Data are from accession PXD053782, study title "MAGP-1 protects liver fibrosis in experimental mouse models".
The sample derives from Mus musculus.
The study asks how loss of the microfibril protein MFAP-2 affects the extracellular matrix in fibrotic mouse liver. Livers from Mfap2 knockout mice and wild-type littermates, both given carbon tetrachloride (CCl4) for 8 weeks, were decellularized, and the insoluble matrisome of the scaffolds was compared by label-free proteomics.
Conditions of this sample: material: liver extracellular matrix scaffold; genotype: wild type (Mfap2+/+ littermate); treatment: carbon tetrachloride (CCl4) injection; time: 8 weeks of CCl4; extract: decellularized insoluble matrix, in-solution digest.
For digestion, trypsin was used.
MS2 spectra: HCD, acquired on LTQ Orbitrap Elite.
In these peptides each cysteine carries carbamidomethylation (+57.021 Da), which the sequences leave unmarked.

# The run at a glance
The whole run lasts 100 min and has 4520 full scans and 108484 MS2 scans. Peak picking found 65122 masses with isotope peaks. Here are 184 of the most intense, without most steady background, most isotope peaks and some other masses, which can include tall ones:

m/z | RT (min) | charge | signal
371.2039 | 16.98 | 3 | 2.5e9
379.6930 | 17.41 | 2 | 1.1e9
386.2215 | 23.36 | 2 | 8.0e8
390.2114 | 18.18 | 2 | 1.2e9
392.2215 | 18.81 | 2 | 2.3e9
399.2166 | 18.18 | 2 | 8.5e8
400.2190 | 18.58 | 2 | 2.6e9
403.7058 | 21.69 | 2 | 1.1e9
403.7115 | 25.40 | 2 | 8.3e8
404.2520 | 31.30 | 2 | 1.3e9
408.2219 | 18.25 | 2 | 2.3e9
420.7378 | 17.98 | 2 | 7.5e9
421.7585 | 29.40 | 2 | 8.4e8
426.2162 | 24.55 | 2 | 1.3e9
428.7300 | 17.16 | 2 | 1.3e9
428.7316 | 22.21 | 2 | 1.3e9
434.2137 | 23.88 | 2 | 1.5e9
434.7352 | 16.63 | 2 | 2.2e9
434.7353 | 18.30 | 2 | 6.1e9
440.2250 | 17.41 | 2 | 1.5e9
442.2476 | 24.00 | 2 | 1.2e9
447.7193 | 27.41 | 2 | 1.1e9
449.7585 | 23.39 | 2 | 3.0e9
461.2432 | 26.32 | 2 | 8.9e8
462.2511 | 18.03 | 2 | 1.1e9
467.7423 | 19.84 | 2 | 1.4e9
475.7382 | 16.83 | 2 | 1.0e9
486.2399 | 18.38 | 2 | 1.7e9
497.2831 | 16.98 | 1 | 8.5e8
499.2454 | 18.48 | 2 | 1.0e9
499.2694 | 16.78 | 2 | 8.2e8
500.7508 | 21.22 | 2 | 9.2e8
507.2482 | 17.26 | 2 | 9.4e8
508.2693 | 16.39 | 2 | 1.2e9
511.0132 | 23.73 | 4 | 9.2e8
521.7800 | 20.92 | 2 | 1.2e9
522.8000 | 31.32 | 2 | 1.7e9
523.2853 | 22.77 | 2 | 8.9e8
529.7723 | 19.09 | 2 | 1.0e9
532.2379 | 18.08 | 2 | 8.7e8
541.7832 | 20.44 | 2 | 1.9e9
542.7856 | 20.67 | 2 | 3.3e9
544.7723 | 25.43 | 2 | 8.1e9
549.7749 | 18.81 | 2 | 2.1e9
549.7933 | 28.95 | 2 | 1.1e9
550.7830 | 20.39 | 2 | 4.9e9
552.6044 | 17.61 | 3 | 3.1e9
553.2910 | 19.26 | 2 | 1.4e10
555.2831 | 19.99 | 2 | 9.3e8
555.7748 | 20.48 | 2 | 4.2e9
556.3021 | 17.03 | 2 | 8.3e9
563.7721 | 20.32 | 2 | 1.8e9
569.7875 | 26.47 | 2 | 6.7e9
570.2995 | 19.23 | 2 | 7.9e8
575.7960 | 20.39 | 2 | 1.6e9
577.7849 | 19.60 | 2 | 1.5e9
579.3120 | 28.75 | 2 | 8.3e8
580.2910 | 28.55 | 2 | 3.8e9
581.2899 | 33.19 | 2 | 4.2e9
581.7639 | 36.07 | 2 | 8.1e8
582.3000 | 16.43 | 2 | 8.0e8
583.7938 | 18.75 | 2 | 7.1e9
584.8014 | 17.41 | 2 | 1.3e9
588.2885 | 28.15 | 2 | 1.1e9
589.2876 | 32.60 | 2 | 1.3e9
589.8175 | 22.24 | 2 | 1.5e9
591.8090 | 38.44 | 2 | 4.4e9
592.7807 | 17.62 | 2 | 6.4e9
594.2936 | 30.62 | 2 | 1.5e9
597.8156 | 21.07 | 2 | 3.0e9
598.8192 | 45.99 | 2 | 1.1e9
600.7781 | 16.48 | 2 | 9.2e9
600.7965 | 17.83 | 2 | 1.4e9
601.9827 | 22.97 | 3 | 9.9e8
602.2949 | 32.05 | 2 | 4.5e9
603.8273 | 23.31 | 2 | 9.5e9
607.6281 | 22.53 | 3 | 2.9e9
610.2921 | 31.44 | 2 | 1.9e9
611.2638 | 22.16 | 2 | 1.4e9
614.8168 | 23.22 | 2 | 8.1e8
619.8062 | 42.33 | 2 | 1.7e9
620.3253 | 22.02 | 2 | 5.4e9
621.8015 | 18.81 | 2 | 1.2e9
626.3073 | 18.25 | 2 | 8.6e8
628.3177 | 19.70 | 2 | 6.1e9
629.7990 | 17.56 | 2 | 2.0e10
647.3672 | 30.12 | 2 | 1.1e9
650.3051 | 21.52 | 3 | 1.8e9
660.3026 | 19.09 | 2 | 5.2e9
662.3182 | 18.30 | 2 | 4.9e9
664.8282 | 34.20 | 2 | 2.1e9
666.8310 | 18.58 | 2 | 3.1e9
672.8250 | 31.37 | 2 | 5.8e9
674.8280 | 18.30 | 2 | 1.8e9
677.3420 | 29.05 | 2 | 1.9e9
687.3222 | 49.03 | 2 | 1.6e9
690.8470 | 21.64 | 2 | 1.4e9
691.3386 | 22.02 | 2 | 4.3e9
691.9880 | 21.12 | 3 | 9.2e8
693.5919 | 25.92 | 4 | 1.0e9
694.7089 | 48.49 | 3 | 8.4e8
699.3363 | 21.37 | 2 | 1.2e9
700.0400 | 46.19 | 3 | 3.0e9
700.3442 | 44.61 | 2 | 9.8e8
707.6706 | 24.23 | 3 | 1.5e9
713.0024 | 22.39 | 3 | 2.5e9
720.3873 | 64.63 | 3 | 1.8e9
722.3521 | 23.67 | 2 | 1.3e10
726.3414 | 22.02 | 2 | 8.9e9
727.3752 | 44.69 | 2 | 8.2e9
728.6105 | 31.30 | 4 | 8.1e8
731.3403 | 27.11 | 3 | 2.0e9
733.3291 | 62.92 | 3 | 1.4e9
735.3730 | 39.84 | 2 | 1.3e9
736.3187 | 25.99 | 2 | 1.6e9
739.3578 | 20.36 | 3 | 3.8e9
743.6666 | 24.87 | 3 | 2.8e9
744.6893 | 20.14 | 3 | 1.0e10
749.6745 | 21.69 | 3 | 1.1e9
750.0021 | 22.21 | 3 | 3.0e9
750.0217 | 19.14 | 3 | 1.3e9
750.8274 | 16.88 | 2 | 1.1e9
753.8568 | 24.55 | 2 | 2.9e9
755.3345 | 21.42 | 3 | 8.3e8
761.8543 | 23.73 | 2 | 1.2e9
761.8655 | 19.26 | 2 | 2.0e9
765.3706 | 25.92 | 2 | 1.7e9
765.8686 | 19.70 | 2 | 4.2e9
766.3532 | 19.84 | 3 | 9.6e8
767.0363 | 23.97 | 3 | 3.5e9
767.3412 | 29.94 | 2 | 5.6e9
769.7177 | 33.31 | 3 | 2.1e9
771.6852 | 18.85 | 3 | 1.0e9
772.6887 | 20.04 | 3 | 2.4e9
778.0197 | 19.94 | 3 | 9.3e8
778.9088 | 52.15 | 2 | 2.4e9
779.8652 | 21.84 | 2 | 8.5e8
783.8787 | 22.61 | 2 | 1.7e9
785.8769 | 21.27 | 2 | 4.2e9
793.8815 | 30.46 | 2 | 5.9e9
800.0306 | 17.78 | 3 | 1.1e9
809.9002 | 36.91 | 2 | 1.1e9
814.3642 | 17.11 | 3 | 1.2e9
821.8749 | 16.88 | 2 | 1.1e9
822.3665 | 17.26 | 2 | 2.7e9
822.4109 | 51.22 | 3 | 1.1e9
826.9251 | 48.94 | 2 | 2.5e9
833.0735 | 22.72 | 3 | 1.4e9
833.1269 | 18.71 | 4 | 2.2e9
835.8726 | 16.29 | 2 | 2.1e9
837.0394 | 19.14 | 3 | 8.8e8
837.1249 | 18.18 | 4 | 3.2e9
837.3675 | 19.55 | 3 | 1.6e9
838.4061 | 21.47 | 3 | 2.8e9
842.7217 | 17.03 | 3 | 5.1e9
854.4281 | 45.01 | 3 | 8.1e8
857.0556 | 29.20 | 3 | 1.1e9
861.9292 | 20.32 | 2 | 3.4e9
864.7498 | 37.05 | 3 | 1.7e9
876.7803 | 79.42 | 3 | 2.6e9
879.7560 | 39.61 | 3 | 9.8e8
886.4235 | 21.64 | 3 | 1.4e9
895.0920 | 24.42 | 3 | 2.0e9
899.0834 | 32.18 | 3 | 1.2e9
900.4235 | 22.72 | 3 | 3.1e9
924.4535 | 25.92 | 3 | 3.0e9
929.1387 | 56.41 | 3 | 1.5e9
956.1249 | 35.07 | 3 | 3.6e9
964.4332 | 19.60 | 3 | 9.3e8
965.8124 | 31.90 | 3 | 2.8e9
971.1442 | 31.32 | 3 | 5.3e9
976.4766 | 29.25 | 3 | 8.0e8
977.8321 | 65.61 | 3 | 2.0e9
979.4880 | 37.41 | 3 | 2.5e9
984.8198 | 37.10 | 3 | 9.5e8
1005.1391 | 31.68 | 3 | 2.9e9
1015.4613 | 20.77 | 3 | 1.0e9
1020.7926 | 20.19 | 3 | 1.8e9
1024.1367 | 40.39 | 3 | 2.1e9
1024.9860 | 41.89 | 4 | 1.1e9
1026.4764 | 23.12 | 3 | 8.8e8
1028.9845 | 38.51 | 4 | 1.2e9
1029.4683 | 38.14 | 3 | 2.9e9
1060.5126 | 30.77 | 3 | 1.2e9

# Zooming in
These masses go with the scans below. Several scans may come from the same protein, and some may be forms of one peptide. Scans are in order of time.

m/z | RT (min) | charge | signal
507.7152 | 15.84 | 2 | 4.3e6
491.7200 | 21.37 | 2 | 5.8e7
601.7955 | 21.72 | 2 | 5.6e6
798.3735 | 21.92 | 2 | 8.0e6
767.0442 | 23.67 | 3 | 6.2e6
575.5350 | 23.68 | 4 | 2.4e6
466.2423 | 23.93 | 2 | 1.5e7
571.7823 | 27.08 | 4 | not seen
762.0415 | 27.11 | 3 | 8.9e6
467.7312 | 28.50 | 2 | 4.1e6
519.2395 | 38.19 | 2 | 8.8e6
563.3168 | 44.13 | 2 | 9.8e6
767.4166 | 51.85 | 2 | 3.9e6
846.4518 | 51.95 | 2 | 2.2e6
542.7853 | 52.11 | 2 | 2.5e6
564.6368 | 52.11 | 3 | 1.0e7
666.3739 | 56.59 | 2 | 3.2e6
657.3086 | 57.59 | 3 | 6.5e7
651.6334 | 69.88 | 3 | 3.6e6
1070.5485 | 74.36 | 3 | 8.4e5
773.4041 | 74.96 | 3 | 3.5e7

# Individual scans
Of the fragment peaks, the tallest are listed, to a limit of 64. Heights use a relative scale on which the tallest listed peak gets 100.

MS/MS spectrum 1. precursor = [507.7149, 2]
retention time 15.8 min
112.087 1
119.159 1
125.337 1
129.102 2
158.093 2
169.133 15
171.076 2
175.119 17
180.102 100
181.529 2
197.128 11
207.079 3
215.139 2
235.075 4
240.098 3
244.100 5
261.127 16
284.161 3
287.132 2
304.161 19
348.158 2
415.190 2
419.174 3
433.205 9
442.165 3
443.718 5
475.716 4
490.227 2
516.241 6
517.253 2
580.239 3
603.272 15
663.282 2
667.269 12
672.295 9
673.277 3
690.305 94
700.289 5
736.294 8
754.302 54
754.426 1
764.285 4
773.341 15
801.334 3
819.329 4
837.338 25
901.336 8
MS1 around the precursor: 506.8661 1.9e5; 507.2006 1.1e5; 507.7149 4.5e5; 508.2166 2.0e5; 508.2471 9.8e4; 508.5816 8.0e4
Peptide: LM(+15.99)SSM(+15.99)EER
Confidence in the match: firm
Alternative assignments: none found
Protein: EMILIN-1 (Emilin1, Q99K41)
Interpreted peaks: {"112.087": "Imm-R-NH3", "158.093": "y1-NH3", "175.119": "y1", "197.128": "b2-CH4SO", "261.127": "b2", "284.161": "b3-CH4SO", "287.132": "y2-NH3", "304.161": "y2", "348.158": "b3", "415.190": "y3-H2O", "433.205": "y3", "442.165": "y7-H2O 2+", "475.716": "p-CH4SO 2+", "516.241": "y4-CH4SO", "580.239": "y4", "603.272": "y5-CH4SO", "667.269": "y5", "690.305": "y6-CH4SO", "736.294": "y6-H2O", "754.302": "y6", "837.338": "y7-CH4SO", "901.336": "y7"}

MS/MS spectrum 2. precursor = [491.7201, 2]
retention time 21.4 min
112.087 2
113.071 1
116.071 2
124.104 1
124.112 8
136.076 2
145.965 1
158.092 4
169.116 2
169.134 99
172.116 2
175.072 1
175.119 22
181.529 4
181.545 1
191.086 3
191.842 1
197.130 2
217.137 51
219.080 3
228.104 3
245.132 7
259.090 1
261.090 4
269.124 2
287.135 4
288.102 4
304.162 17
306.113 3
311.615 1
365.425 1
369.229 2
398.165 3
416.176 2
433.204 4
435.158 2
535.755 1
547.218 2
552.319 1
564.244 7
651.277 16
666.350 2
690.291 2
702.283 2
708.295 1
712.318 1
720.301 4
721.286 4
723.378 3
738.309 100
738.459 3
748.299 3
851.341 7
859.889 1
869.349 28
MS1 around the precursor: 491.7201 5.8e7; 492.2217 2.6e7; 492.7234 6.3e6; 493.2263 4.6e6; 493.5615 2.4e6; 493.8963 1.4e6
Relative to scan 1, this peptide measures about 31.99 Da lighter. Shared peaks include scan 1's y1, y2 and y3. Shifted by that mass: that scan's y7 to 869.349.
Peptide: LMSSMEER
Confidence in the match: firm
Alternative assignments: none found
Protein: EMILIN-1 (Emilin1, Q99K41)
Interpreted peaks: {"112.087": "Imm-R-NH3", "158.092": "y1-NH3", "175.072": "SS internal", "175.119": "y1", "191.086": "MS-CO internal", "217.137": "a2", "219.080": "MS internal", "245.132": "b2", "259.090": "EE internal", "261.090": "ME internal", "287.135": "y2-NH3", "288.102": "MSS-H2O internal", "304.162": "y2", "306.113": "MSS internal", "416.176": "y3-NH3", "433.204": "y3", "435.158": "SSME internal", "547.218": "y4-NH3", "564.244": "y4", "651.277": "y5", "720.301": "y6-H2O", "721.286": "y6-NH3", "738.309": "y6", "851.341": "y7-H2O", "869.349": "y7"}

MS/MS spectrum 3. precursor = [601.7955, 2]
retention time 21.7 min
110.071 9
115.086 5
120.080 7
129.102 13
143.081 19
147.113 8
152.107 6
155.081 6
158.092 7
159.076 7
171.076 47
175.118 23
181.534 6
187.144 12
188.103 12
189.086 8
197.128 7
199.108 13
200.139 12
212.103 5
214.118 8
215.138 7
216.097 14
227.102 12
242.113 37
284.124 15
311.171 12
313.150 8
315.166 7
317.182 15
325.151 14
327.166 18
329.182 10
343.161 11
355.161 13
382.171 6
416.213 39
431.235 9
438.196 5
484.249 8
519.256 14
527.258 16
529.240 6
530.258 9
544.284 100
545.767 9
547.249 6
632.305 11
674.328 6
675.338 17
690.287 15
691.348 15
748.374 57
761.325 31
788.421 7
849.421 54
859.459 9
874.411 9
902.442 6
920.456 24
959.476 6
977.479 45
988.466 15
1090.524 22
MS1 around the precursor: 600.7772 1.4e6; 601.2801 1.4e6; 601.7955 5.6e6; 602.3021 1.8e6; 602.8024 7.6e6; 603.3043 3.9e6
Peptide: LTNIACNPGDK
Confidence in the match: firm
Alternative assignments: none found
Protein: Pyrin and HIN domain-containing protein 1 (Pyhin1, Q8BV49) (or a close relative)
Interpreted peaks: {"129.102": "y1-H2O", "147.113": "y1", "187.144": "a2", "197.128": "b2-H2O", "215.138": "b2", "311.171": "b3-H2O", "329.182": "b3", "416.213": "y4", "530.258": "y5", "690.287": "y6", "761.325": "y7", "874.411": "y8"}

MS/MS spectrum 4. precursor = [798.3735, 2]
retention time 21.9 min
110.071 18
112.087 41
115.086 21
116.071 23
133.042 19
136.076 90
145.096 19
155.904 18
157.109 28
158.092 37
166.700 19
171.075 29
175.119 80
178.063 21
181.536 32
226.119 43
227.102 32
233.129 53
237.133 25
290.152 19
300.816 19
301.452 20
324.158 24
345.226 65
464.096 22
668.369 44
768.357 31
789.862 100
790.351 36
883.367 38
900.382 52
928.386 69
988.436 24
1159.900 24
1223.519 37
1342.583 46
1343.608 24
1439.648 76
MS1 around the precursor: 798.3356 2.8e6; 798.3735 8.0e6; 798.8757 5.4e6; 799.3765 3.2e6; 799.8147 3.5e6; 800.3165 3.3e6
Peptide: RPPQECCPPELGR
Confidence in the match: firm
Alternative assignments: none found
Protein: EMILIN-1 (Emilin1, Q99K41)
Interpreted peaks: {"112.087": "Imm-R-NH3", "133.042": "Imm-C(cam)", "157.109": "y1-H2O", "158.092": "y1-NH3", "175.119": "y1", "226.119": "PQ internal", "227.102": "PE internal", "237.133": "b2-NH3", "324.158": "PPE internal", "345.226": "y3", "668.369": "y6", "768.357": "b6", "789.862": "p-NH3 2+", "900.382": "a7", "928.386": "b7", "988.436": "y8", "1342.583": "y11", "1439.648": "y12"}

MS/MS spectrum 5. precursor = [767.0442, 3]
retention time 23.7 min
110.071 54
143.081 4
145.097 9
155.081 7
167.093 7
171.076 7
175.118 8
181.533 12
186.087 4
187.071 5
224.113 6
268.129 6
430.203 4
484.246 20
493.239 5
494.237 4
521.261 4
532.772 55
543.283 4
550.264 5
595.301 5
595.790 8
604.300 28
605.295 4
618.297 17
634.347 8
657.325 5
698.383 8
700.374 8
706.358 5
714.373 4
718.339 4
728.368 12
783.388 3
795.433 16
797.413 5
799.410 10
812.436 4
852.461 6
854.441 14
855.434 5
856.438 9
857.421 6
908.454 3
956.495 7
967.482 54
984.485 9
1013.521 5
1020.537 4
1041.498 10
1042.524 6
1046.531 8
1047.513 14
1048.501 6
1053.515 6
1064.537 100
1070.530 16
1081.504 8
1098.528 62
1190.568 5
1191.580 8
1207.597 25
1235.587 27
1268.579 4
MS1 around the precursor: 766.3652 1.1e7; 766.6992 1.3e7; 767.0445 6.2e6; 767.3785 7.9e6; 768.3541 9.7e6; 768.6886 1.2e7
Peptide: RGSELGGAAGQGGHPP(+15.99)GYTSLASR
Confidence in the match: good
Alternative assignments: none found
Protein: EMILIN-1 (Emilin1, Q99K41)
Interpreted peaks: {"110.071": "Imm-H", "143.081": "AA internal", "171.076": "P(+15.99)G internal", "175.118": "y1", "186.087": "GQ internal", "268.129": "PP(+15.99)G internal", "430.203": "b4", "484.246": "y9 2+", "521.261": "b12 2+", "532.772": "y10 2+", "543.283": "b5", "618.297": "b14 2+", "634.347": "y6", "657.325": "b7", "700.374": "a8", "728.368": "b8", "797.413": "y7", "799.410": "b9", "854.441": "y8", "956.495": "a11", "967.482": "y9", "984.485": "b11", "1041.498": "b12", "1046.531": "y10-H2O", "1047.513": "y10-NH3", "1064.537": "y10", "1070.530": "a13", "1081.504": "b13-NH3", "1098.528": "b13", "1207.597": "a14", "1235.587": "b14"}

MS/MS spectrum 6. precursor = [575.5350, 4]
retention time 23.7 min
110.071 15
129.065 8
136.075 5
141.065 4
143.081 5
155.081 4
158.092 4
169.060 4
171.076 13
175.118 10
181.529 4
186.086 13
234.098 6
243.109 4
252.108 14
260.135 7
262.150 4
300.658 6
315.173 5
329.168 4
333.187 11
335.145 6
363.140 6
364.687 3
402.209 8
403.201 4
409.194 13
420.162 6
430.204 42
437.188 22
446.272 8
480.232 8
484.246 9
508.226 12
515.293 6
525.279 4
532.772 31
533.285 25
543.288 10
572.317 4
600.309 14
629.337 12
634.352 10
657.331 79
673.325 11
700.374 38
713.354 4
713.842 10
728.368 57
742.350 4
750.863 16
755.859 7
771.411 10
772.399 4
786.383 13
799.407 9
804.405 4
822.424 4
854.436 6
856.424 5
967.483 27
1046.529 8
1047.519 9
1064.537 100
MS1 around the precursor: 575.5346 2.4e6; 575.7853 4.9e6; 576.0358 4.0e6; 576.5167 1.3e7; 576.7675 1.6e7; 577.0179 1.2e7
Same neutral mass as scan 5, at another charge and at about the same time. The peaks in common include that scan's b9, y1, y6, y8, y9, y9 2+, y10 and y10 2+.
Peptide: RGSELGGAAGQGGHPP(+15.99)GYTSLASR
Confidence in the match: good
Alternative assignments: none found
Protein: EMILIN-1 (Emilin1, Q99K41)
Interpreted peaks: {"110.071": "Imm-H", "129.065": "GA internal", "136.075": "Imm-Y", "143.081": "AA internal", "158.092": "y1-NH3", "171.076": "P(+15.99)G internal", "175.118": "y1", "186.086": "GQ internal", "243.109": "GQG internal", "252.108": "GGH internal", "262.150": "y2", "300.658": "b6 2+", "329.168": "b7 2+", "333.187": "y3", "364.687": "b8 2+", "402.209": "a4", "430.204": "b4", "446.272": "y4", "484.246": "y9 2+", "515.293": "y5-H2O", "525.279": "b5-H2O", "532.772": "y10 2+", "543.288": "b5", "572.317": "a6", "600.309": "b6", "629.337": "a7", "634.352": "y6", "657.331": "b7", "700.374": "a8", "713.354": "y14-H2O 2+", "713.842": "y14-NH3 2+", "728.368": "b8", "742.350": "y15-NH3 2+", "750.863": "y15 2+", "771.411": "a9", "786.383": "y16 2+", "799.407": "b9", "854.436": "y8", "856.424": "b10", "967.483": "y9", "1046.529": "y10-H2O", "1047.519": "y10-NH3", "1064.537": "y10"}

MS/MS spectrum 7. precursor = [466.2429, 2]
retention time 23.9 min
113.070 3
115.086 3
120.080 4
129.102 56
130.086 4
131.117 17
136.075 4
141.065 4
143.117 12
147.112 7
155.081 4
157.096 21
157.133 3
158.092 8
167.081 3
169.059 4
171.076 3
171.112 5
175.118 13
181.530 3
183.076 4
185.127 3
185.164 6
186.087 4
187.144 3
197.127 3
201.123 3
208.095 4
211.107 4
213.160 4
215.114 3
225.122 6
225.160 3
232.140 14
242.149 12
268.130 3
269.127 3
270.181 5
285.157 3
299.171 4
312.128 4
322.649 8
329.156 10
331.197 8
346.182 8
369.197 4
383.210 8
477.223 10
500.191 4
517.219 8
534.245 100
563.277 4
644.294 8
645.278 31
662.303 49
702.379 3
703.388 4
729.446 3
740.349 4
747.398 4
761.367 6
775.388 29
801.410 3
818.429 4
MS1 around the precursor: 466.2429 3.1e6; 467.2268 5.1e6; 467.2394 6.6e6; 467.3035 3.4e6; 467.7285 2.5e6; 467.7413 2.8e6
Peptide: GVLQGMNGR
Confidence in the match: firm
Alternative assignments: none found
Protein: EMILIN-1 (Emilin1, Q99K41)
Interpreted peaks: {"129.102": "a2", "157.096": "b2", "158.092": "y1-NH3", "175.118": "y1", "185.164": "VL-CO internal", "186.087": "QG internal", "213.160": "VL internal", "215.114": "y2-NH3", "232.140": "y2", "242.149": "LQ internal", "270.181": "b3", "299.171": "LQG internal", "329.156": "y3-NH3", "346.182": "y3", "477.223": "y4", "517.219": "y5-NH3", "534.245": "y5", "645.278": "y6-NH3", "662.303": "y6", "775.388": "y7"}

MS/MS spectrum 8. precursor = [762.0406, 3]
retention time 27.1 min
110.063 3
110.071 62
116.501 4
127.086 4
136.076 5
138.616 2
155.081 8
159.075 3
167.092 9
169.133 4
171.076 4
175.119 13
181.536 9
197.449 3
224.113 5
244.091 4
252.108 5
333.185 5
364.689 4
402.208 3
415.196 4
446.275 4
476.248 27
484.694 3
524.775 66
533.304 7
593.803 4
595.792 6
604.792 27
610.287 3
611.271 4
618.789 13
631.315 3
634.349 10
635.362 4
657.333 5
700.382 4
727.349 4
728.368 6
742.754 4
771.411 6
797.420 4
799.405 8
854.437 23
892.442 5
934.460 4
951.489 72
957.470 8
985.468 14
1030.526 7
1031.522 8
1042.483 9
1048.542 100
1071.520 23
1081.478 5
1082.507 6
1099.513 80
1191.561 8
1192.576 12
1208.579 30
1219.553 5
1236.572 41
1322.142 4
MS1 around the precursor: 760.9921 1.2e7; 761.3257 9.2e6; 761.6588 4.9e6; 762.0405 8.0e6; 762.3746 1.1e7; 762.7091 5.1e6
Compared with scan 5, this peptide measures about 15.01 Da lighter. Shared peaks include that scan's b7, b8, b9, y1, y6, y7 and y8.
Peptide: RGSELGGAAGQ(+0.98)GGHPPGYTSLASR
Confidence in the match: firm
Alternative assignments: none found
Protein: EMILIN-1 (Emilin1, Q99K41)
Interpreted peaks: {"110.071": "Imm-H", "127.086": "PG-CO internal", "136.076": "Imm-Y", "155.081": "PG internal", "159.075": "AS internal", "175.119": "y1", "244.091": "GQ(+0.98)G internal", "252.108": "GGH internal", "333.185": "y3", "364.689": "b8 2+", "415.196": "PPGY internal", "446.275": "y4", "476.248": "y9 2+", "524.775": "y10 2+", "533.304": "y5", "618.789": "b14 2+", "634.349": "y6", "657.333": "b7", "728.368": "b8", "771.411": "a9", "797.420": "y7", "799.405": "b9", "854.437": "y8", "934.460": "y9-NH3", "951.489": "y9", "957.470": "a11", "985.468": "b11", "1030.526": "y10-H2O", "1031.522": "y10-NH3", "1042.483": "b12", "1048.542": "y10", "1071.520": "a13", "1099.513": "b13", "1208.579": "a14", "1219.553": "b14-NH3", "1236.572": "b14"}

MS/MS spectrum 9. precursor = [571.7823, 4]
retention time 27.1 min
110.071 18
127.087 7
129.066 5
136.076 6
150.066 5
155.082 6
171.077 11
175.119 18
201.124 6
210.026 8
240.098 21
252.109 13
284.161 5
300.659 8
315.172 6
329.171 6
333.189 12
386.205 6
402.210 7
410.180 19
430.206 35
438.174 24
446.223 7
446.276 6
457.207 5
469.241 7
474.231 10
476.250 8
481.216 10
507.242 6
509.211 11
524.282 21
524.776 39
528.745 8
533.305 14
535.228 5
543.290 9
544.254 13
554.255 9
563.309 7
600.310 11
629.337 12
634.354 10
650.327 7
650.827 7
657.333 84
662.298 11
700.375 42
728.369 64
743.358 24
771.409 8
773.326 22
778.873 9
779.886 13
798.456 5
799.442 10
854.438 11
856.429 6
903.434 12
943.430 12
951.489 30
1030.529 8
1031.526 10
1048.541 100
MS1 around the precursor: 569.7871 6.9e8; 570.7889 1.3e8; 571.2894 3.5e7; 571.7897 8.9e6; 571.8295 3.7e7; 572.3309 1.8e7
The same neutral mass as scan 8, in a different charge state and at about the same time. Shared peaks include that scan's y4, y5, y6, y8, y9, y9 2+, y10 and y10 2+.
Peptide: RGSELGGAAGQ(+0.98)GGHPPGYTSLASR
Confidence in the match: firm
Alternative assignments: none found
Protein: EMILIN-1 (Emilin1, Q99K41)
Interpreted peaks: {"110.071": "Imm-H", "127.087": "PG-CO internal", "129.066": "GA internal", "136.076": "Imm-Y", "155.082": "PG internal", "175.119": "y1", "201.124": "SL internal", "252.109": "GGH internal", "300.659": "b6 2+", "329.171": "b7 2+", "333.189": "y3", "402.210": "a4", "430.206": "b4", "446.276": "y4", "476.250": "y9 2+", "524.776": "y10 2+", "533.305": "y5", "543.290": "b5", "600.310": "b6", "629.337": "a7", "634.354": "y6", "650.327": "y13 2+", "650.827": "y13 2+ 13C", "657.333": "b7", "700.375": "a8", "728.369": "b8", "743.358": "y15 2+", "778.873": "y16 2+", "854.438": "y8", "856.429": "b10", "951.489": "y9", "1030.529": "y10-H2O", "1031.526": "y10-NH3", "1048.541": "y10"}

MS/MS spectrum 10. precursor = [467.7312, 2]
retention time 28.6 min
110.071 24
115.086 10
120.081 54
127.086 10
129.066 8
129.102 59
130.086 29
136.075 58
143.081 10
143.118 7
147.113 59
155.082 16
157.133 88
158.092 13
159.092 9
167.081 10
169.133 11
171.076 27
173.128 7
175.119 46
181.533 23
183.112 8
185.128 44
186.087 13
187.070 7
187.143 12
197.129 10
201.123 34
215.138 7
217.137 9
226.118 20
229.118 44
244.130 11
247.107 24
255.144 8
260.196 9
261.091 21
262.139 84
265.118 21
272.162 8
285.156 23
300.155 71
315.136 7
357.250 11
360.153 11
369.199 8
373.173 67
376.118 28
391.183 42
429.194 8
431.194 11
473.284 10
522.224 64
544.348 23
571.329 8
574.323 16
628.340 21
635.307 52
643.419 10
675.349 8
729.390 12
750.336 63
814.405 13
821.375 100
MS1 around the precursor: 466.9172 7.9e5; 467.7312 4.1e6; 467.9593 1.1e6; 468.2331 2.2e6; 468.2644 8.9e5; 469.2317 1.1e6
Peptide: IADLMEDK
Confidence in the match: firm
Alternative assignments: none found
Protein: Pyrin and HIN domain-containing protein 1 (Pyhin1, Q8BV49) (or a close relative)
Interpreted peaks: {"129.102": "y1-H2O", "130.086": "y1-NH3", "147.113": "y1", "157.133": "a2", "185.128": "b2", "187.070": "AD internal", "201.123": "DL-CO internal", "229.118": "DL internal", "244.130": "y2-H2O", "261.091": "ME internal", "262.139": "y2", "272.162": "a3", "300.155": "b3", "373.173": "y3-H2O", "376.118": "MED internal", "391.183": "y3", "431.194": "ADLM internal", "522.224": "y4", "635.307": "y5", "750.336": "y6", "821.375": "y7"}

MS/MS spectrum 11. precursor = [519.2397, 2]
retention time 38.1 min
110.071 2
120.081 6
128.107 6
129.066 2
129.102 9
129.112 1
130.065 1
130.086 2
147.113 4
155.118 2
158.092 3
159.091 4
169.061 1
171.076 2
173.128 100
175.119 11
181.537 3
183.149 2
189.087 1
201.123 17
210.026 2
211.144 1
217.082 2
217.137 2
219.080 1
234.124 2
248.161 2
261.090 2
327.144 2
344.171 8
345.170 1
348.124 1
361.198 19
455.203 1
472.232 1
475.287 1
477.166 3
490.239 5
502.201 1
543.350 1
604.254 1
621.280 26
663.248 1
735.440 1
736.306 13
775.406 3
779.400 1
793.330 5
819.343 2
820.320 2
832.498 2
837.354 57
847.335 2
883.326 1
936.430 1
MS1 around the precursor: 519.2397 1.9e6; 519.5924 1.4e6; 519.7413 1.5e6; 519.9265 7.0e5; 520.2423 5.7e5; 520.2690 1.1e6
Peptide: TVTDMEWR
Confidence in the match: firm
Alternative assignments: none found
Protein: EMILIN-1 (Emilin1, Q99K41)
Interpreted peaks: {"129.112": "Imm-R", "158.092": "y1-NH3", "159.091": "Imm-W", "173.128": "a2", "175.119": "y1", "189.087": "TD-CO internal", "201.123": "b2", "217.082": "TD internal", "261.090": "ME internal", "344.171": "y2-NH3", "348.124": "TDM internal", "361.198": "y2", "472.232": "y3-H2O", "477.166": "TDME internal", "490.239": "y3", "604.254": "y4-NH3", "621.280": "y4", "736.306": "y5", "819.343": "y6-H2O", "820.320": "y6-NH3", "837.354": "y6", "936.430": "y7"}

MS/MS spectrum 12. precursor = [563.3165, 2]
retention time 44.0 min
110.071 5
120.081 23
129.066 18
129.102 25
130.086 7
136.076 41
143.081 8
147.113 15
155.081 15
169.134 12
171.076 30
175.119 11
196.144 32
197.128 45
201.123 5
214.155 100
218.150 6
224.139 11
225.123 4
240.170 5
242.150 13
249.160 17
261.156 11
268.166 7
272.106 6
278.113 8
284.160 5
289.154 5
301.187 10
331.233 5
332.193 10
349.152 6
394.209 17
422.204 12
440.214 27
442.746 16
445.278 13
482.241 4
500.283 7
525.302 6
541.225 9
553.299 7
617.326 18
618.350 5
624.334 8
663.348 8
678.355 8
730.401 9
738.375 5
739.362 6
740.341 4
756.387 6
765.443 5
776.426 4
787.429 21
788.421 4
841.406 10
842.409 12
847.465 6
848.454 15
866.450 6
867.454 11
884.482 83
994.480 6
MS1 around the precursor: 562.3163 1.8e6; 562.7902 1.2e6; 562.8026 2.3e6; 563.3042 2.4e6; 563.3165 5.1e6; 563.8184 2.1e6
Peptide: QIPGLGDIANK
Confidence in the match: firm
Alternative assignments: none found
Protein: Pyrin and HIN domain-containing protein 1 (Pyhin1, Q8BV49) (or a close relative)
Interpreted peaks: {"129.102": "y1-H2O", "130.086": "y1-NH3", "147.113": "y1", "155.081": "PG internal", "214.155": "a2", "224.139": "b2-H2O", "225.123": "b2-NH3", "242.150": "b2", "261.156": "y2", "268.166": "IPG internal", "332.193": "y3", "440.214": "PGLGD internal", "442.746": "y9 2+", "445.278": "y4", "553.299": "PGLGDI internal", "617.326": "y6", "663.348": "b7-H2O", "776.426": "b8-H2O", "787.429": "y8", "847.465": "b9-H2O", "848.454": "b9-NH3", "867.454": "y9-NH3", "884.482": "y9"}

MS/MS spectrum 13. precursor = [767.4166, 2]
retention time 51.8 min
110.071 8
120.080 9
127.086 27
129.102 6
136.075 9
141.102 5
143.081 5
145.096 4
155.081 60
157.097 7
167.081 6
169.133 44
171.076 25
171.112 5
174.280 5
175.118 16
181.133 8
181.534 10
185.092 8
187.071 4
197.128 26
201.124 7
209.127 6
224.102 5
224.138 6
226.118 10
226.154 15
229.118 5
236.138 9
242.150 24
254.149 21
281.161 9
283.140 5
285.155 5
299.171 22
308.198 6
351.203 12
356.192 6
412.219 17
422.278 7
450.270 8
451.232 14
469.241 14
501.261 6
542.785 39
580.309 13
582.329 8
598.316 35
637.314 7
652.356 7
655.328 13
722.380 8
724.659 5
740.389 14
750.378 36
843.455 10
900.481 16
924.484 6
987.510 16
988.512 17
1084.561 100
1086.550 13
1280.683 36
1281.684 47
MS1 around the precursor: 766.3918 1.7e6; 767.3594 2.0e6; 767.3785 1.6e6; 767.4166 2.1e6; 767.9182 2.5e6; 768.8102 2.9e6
Peptide: GPVPVPSGPSEELLR
Confidence in the match: firm
Alternative assignments: none found
Protein: EMILIN-1 (Emilin1, Q99K41)
Interpreted peaks: {"127.086": "a2", "155.081": "b2", "175.118": "y1", "226.154": "a3", "236.138": "b3-H2O", "254.149": "b3", "351.203": "b4", "422.278": "a5", "450.270": "b5", "542.785": "y10 2+", "843.455": "y7", "900.481": "y8", "987.510": "y9", "988.512": "y9 13C", "1084.561": "y10", "1280.683": "y12", "1281.684": "y12 13C"}

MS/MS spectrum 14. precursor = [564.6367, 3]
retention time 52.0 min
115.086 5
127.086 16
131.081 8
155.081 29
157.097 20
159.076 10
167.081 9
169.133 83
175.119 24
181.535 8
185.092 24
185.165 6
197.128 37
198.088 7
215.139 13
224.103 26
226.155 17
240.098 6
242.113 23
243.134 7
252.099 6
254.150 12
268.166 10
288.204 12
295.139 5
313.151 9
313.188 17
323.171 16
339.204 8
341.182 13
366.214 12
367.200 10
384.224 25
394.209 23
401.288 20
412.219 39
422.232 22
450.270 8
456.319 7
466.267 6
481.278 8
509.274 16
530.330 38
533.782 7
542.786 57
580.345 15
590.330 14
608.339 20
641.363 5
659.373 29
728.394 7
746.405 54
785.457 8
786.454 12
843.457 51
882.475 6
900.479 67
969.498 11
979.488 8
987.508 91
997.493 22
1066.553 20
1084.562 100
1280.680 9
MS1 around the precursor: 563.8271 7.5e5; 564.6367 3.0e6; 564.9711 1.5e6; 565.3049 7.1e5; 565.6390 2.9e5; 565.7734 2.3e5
Relative to scan 13, this peptide measures about 158.07 Da heavier. The peaks in common include scan 13's y1, y7, y8, y9, y10, y10 2+ and y12. Moved by the same mass: scan 13's b2 to 313.151 (b4 here), b3 to 412.219 (b5 here), b4 to 509.274 (b6 here), b5 to 608.339 (b7 here).
Peptide: ASGPVPVPSGPSEELLR
Confidence in the match: firm
Alternative assignments: none found
Protein: EMILIN-1 (Emilin1, Q99K41)
Interpreted peaks: {"127.086": "GP-CO internal", "131.081": "a2", "155.081": "GP internal", "157.097": "PS-CO internal", "159.076": "b2", "167.081": "PS-H2O internal", "169.133": "PV-CO internal", "175.119": "y1", "185.092": "PS internal", "197.128": "PV internal", "198.088": "b3-H2O", "215.139": "EL-CO internal", "224.103": "SGP-H2O internal", "242.113": "SGP internal", "243.134": "EL internal", "254.150": "GPV internal", "288.204": "y2", "295.139": "b4-H2O", "313.151": "b4", "341.182": "SGPV internal", "384.224": "a5", "394.209": "b5-H2O", "401.288": "y3", "412.219": "b5", "422.232": "y7 2+", "481.278": "a6", "509.274": "b6", "530.330": "y4", "533.782": "y10-H2O 2+", "542.786": "y10 2+", "580.345": "a7", "590.330": "b7-H2O", "608.339": "b7", "641.363": "y5-H2O", "659.373": "y5", "728.394": "y6-H2O", "746.405": "y6", "843.457": "y7", "882.475": "y8-H2O", "900.479": "y8", "969.498": "y9-H2O", "987.508": "y9", "1066.553": "y10-H2O", "1084.562": "y10", "1280.680": "y12"}

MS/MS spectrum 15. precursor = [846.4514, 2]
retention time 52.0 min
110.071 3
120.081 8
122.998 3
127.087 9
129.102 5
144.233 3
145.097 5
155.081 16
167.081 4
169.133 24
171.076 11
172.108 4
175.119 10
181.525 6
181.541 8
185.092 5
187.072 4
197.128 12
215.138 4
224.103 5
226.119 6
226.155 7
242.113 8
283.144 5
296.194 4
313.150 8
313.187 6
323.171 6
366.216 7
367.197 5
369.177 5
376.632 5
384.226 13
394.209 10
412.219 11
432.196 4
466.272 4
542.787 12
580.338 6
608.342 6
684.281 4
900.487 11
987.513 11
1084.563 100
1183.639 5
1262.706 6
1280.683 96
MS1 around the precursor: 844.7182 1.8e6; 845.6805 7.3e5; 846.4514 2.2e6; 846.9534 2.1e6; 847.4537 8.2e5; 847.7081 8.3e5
Same neutral mass as scan 14, in a different charge state and at about the same time. Shared peaks include scan 14's b5, b7, y1, y8, y9, y10, y10 2+ and y12.
Peptide: ASGPVPVPSGPSEELLR
Confidence in the match: good
Alternative assignments: none found
Protein: EMILIN-1 (Emilin1, Q99K41)
Interpreted peaks: {"127.087": "GP-CO internal", "155.081": "GP internal", "167.081": "PS-H2O internal", "169.133": "PV-CO internal", "175.119": "y1", "185.092": "PS internal", "197.128": "PV internal", "224.103": "SGP-H2O internal", "242.113": "SGP internal", "313.150": "b4", "384.226": "a5", "394.209": "b5-H2O", "412.219": "b5", "542.787": "y10 2+", "608.342": "b7", "900.487": "y8", "987.513": "y9", "1084.563": "y10", "1183.639": "y11", "1280.683": "y12"}

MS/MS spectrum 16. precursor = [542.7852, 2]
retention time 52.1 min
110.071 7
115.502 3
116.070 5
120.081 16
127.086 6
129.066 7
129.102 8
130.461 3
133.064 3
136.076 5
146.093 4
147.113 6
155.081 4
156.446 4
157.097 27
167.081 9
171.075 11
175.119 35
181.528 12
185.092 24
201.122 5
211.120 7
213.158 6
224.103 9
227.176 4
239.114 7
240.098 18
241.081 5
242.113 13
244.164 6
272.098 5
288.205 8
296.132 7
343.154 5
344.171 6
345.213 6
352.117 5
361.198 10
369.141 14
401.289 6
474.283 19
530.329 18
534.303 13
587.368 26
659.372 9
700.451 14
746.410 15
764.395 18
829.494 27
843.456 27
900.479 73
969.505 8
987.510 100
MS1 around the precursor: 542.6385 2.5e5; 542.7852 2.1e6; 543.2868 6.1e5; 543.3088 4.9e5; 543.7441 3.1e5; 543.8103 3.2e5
Relative to scan 13, this peptide measures about 449.26 Da lighter. The peaks in common include that scan's y1, y7, y8 and y9.
Peptide: PSGPSEELLR
Confidence in the match: firm
Alternative assignments: none found
Protein: EMILIN-1 (Emilin1, Q99K41)
Interpreted peaks: {"127.086": "GP-CO internal", "155.081": "GP internal", "157.097": "a2", "167.081": "b2-H2O", "175.119": "y1", "185.092": "b2", "224.103": "b3-H2O", "227.176": "LL internal", "242.113": "b3", "288.205": "y2", "401.289": "y3", "530.329": "y4", "659.372": "y5", "746.410": "y6", "843.456": "y7", "900.479": "y8", "969.505": "y9-H2O", "987.510": "y9"}

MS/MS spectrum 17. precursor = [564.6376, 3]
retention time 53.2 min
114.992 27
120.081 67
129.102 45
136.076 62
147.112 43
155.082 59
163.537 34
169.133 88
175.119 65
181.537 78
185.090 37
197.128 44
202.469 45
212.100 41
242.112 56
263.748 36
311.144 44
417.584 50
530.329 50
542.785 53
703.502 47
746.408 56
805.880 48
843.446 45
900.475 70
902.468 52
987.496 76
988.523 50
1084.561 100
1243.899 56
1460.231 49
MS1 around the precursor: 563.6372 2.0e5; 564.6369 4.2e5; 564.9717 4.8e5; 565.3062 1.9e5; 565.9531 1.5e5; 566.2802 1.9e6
Same precursor as scan 14. The peaks in common include that scan's y1, y4, y6, y7, y8, y10 and y10 2+.
Peptide: ASGPVPVPSGPSEELLR
Confidence in the match: good
Alternative assignments: none found
Protein: EMILIN-1 (Emilin1, Q99K41)
Interpreted peaks: {"175.119": "y1", "242.112": "SGP internal", "530.329": "y4", "542.785": "y10 2+", "746.408": "y6", "843.446": "y7", "900.475": "y8", "1084.561": "y10"}

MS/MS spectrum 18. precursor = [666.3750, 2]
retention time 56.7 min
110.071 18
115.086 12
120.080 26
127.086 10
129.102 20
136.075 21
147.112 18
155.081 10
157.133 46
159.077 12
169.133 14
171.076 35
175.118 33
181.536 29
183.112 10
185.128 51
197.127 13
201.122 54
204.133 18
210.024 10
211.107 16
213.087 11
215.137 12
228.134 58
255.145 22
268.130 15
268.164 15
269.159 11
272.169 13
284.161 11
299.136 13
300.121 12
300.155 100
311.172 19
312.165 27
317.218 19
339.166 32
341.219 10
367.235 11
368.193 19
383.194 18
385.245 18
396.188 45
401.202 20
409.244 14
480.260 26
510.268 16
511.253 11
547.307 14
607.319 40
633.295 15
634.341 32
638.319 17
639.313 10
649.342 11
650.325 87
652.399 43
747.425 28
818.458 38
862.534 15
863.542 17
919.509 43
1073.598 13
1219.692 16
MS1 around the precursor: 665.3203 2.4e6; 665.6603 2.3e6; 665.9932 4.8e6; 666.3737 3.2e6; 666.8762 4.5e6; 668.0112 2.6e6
Peptide: LADITAISTELGK
Confidence in the match: firm
Alternative assignments: none found
Protein: Pleckstrin homology domain-containing family M member 2 (Plekhm2, Q80TQ5)
Interpreted peaks: {"129.102": "y1-H2O", "147.112": "y1", "157.133": "a2", "185.128": "b2", "204.133": "y2", "300.155": "b3", "317.218": "y3", "401.202": "ADIT internal", "547.307": "y5", "634.341": "y6", "747.425": "y7", "818.458": "y8", "919.509": "y9"}

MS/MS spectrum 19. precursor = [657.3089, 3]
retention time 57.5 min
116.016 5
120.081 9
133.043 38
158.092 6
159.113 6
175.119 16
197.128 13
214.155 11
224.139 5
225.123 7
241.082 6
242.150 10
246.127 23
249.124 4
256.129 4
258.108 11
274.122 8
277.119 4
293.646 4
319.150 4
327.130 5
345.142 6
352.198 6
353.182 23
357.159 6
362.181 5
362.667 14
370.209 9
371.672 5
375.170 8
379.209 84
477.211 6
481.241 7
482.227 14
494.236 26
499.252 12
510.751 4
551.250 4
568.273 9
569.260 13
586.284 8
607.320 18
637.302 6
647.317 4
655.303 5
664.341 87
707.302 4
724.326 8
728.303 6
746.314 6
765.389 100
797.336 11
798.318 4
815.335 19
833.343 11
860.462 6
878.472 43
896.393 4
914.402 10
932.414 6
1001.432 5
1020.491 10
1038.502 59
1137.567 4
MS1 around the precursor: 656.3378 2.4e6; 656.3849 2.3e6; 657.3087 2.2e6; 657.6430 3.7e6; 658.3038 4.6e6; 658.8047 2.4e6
Peptide: QLQESCSVCLTGLDGFR
Confidence in the match: firm
Alternative assignments: none found
Protein: EMILIN-1 (Emilin1, Q99K41)
Interpreted peaks: {"120.081": "Imm-F", "133.043": "Imm-C(cam)", "158.092": "y1-NH3", "175.119": "y1", "214.155": "a2", "224.139": "b2-H2O", "225.123": "b2-NH3", "242.150": "b2", "246.127": "CL-CO internal", "258.108": "QE internal", "274.122": "CL internal", "327.130": "QES-H2O internal", "345.142": "QES internal", "352.198": "b3-H2O", "353.182": "b3-NH3", "357.159": "CLT-H2O internal", "362.181": "y3-NH3", "370.209": "b3", "375.170": "CLT internal", "379.209": "y3", "477.211": "y4-NH3", "481.241": "b4-H2O", "482.227": "b4-NH3", "494.236": "y4", "499.252": "b4", "510.751": "y9-H2O 2+", "568.273": "b5-H2O", "569.260": "b5-NH3", "586.284": "b5", "607.320": "y5", "647.317": "y6-NH3", "664.341": "y6", "728.303": "b6-H2O", "746.314": "b6", "765.389": "y7", "815.335": "b7-H2O", "833.343": "b7", "860.462": "y8-H2O", "878.472": "y8", "914.402": "b8-H2O", "932.414": "b8", "1020.491": "y9-H2O", "1038.502": "y9", "1137.567": "y10"}

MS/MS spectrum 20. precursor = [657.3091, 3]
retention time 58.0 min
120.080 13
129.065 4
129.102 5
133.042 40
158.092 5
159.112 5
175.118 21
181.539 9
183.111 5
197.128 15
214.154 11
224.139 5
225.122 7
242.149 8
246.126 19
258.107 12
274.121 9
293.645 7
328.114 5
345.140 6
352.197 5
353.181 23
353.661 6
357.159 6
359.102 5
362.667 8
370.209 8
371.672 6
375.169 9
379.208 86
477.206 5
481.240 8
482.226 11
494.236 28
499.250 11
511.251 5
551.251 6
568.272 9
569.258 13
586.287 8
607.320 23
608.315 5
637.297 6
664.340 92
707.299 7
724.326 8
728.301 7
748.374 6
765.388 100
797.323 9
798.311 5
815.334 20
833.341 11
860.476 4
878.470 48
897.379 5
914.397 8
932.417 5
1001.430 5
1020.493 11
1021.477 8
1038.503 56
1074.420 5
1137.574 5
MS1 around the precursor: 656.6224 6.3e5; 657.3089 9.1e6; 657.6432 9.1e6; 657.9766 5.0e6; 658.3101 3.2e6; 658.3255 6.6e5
Same precursor as scan 19. Shared peaks include scan 19's y3, y4, y5, y6, y7, y8, y9 and y10.
Peptide: QLQESCSVCLTGLDGFR
Confidence in the match: firm
Alternative assignments: none found
Protein: EMILIN-1 (Emilin1, Q99K41)
Interpreted peaks: {"120.080": "Imm-F", "133.042": "Imm-C(cam)", "158.092": "y1-NH3", "175.118": "y1", "214.154": "a2", "224.139": "b2-H2O", "225.122": "b2-NH3", "242.149": "b2", "246.126": "CL-CO internal", "258.107": "QE internal", "274.121": "CL internal", "345.140": "QES internal", "352.197": "b3-H2O", "353.181": "b3-NH3", "357.159": "CLT-H2O internal", "370.209": "b3", "375.169": "CLT internal", "379.208": "y3", "477.206": "y4-NH3", "481.240": "b4-H2O", "482.226": "b4-NH3", "494.236": "y4", "499.250": "b4", "568.272": "b5-H2O", "569.258": "b5-NH3", "586.287": "b5", "607.320": "y5", "664.340": "y6", "728.301": "b6-H2O", "765.388": "y7", "815.334": "b7-H2O", "833.341": "b7", "878.470": "y8", "914.397": "b8-H2O", "932.417": "b8", "1020.493": "y9-H2O", "1021.477": "y9-NH3", "1038.503": "y9", "1137.574": "y10"}

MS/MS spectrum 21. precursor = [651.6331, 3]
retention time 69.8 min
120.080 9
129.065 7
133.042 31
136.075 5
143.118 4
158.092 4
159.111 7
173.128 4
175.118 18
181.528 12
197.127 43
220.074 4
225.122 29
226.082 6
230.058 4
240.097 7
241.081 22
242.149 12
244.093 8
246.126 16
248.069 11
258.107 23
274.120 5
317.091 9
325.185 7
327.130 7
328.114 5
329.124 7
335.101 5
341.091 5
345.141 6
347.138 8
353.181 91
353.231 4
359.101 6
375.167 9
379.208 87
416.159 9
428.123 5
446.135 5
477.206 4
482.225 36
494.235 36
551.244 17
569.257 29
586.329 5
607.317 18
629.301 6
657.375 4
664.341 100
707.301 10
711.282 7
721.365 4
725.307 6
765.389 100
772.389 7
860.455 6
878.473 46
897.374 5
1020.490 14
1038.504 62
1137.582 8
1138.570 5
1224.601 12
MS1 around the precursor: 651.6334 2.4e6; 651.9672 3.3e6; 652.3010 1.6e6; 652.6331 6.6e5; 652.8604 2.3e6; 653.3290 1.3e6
Against scan 19, this peptide measures about 17.03 Da lighter. The peaks in common include scan 19's y3, y4, y5, y6, y7, y8, y9 and y10. Shifted by that mass: scan 19's b2 to 225.122, b3 to 353.181, b4 to 482.225, b5 to 569.257.
Peptide: (-17.03)-QLQESCSVCLTGLDGFR
Confidence in the match: firm
Alternative assignments: none found
Protein: EMILIN-1 (Emilin1, Q99K41)
Interpreted peaks: {"120.080": "Imm-F", "133.042": "Imm-C(cam)", "158.092": "y1-NH3", "175.118": "y1", "197.127": "a2", "220.074": "SC-CO internal", "225.122": "b2", "230.058": "SC-H2O internal", "240.097": "QE-H2O internal", "242.149": "LQ internal", "246.126": "CL-CO internal", "248.069": "SC internal", "258.107": "QE internal", "274.120": "CL internal", "317.091": "SCS-H2O internal", "325.185": "a3", "327.130": "QES-H2O internal", "335.101": "SCS internal", "345.141": "QES internal", "347.138": "CSV internal", "353.181": "b3", "375.167": "CLT internal", "379.208": "y3", "477.206": "y4-NH3", "482.225": "b4", "494.235": "y4", "551.244": "b5-H2O", "569.257": "b5", "607.317": "y5", "664.341": "y6", "711.282": "b6-H2O", "765.389": "y7", "860.455": "y8-H2O", "878.473": "y8", "897.374": "b8-H2O", "1020.490": "y9-H2O", "1038.504": "y9", "1137.582": "y10", "1224.601": "y11"}

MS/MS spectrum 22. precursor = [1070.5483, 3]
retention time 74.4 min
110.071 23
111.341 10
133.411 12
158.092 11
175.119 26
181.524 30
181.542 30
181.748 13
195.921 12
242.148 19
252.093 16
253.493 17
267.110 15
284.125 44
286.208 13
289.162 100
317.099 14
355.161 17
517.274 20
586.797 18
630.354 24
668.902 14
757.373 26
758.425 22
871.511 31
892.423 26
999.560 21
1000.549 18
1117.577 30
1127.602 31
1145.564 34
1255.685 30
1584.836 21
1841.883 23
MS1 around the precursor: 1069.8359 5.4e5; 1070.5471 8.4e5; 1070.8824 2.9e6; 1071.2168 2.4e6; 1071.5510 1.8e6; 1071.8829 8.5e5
Peptide: (-17.03)-QQPADAAARPGVHETLSEIQQQLQLLDNR
Confidence in the match: good
Alternative assignments: none found
Protein: EMILIN-1 (Emilin1, Q99K41)
Interpreted peaks: {"110.071": "Imm-H", "158.092": "y1-NH3", "175.119": "y1", "242.148": "IQ internal", "267.110": "HE internal", "284.125": "PAD internal", "289.162": "y2", "355.161": "PADA internal", "517.274": "y4", "630.354": "y5", "758.425": "y6", "871.511": "y7", "892.423": "b9", "999.560": "y8", "1117.577": "a12", "1127.602": "y9", "1145.564": "b12", "1255.685": "y10", "1584.836": "y13", "1841.883": "b18"}

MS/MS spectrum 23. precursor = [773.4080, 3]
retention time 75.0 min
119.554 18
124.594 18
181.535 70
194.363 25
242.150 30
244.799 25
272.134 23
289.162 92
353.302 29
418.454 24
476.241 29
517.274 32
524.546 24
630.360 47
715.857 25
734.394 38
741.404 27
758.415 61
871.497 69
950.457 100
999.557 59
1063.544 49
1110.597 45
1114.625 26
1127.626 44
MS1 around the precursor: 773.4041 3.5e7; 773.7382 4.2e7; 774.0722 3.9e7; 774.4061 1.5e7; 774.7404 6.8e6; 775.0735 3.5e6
Relative to scan 22, the neutral mass is about 891.42 Da lighter. Recurring here: that scan's y2, y4, y5, y6, y7, y8 and y9. Shifted by that mass: that scan's b18 to 950.457 (b9 here).
Peptide: PGVHETLSEIQQQLQLLDNR
Confidence in the match: firm
Alternative assignments: none found
Protein: EMILIN-1 (Emilin1, Q99K41)
Interpreted peaks: {"242.150": "IQ internal", "272.134": "y2-NH3", "289.162": "y2", "517.274": "y4", "630.360": "y5", "715.857": "b13-NH3 2+", "734.394": "b7", "758.415": "y6", "871.497": "y7", "950.457": "b9", "999.557": "y8", "1063.544": "b10", "1110.597": "y9-NH3", "1127.626": "y9"}

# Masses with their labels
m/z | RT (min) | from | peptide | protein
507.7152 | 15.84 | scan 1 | LM(+15.99)SSM(+15.99)EER | Emilin1
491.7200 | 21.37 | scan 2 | LMSSMEER | Emilin1
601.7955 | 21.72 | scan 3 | LTNIACNPGDK | Pyhin1 (or a close relative)
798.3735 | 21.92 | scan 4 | RPPQECCPPELGR | Emilin1
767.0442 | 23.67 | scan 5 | RGSELGGAAGQGGHPP(+15.99)GYTSLASR | Emilin1
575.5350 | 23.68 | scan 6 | RGSELGGAAGQGGHPP(+15.99)GYTSLASR | Emilin1
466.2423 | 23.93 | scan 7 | GVLQGMNGR | Emilin1
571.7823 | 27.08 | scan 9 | RGSELGGAAGQ(+0.98)GGHPPGYTSLASR | Emilin1
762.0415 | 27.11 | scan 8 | RGSELGGAAGQ(+0.98)GGHPPGYTSLASR | Emilin1
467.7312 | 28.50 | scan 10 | IADLMEDK | Pyhin1 (or a close relative)
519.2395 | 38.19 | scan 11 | TVTDMEWR | Emilin1
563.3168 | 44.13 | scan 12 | QIPGLGDIANK | Pyhin1 (or a close relative)
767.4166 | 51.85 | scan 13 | GPVPVPSGPSEELLR | Emilin1
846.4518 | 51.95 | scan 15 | ASGPVPVPSGPSEELLR | Emilin1
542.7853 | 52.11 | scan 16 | PSGPSEELLR | Emilin1
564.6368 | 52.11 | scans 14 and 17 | ASGPVPVPSGPSEELLR | Emilin1
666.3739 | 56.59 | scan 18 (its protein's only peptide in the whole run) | LADITAISTELGK | Plekhm2 (rests on one peptide)
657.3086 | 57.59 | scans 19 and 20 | QLQESCSVCLTGLDGFR | Emilin1
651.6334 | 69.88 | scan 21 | (-17.03)-QLQESCSVCLTGLDGFR | Emilin1
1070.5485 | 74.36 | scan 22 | (-17.03)-QQPADAAARPGVHETLSEIQQQLQLLDNR | Emilin1
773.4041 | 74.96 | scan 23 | PGVHETLSEIQQQLQLLDNR | Emilin1

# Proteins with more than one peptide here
- Scans 1, 2, 4, 5, 6, 7, 8, 9, 11, 13, 14, 15, 16, 17, 19, 20, 21, 22 and 23: 11 peptides of EMILIN-1 (Emilin1, Q99K41). These scans cover residues 114-121, 199-207, 224-252, 277-293, 298-314, 330-337, 349-361 and 384-407 of its 1017 residues.
- Scans 3, 10 and 12: 3 peptides of Pyrin and HIN domain-containing protein 1 (Pyhin1, Q8BV49). These scans cover residues 47-54, 70-80 and 378-388 of its 420 residues. Each could also come from a close relative.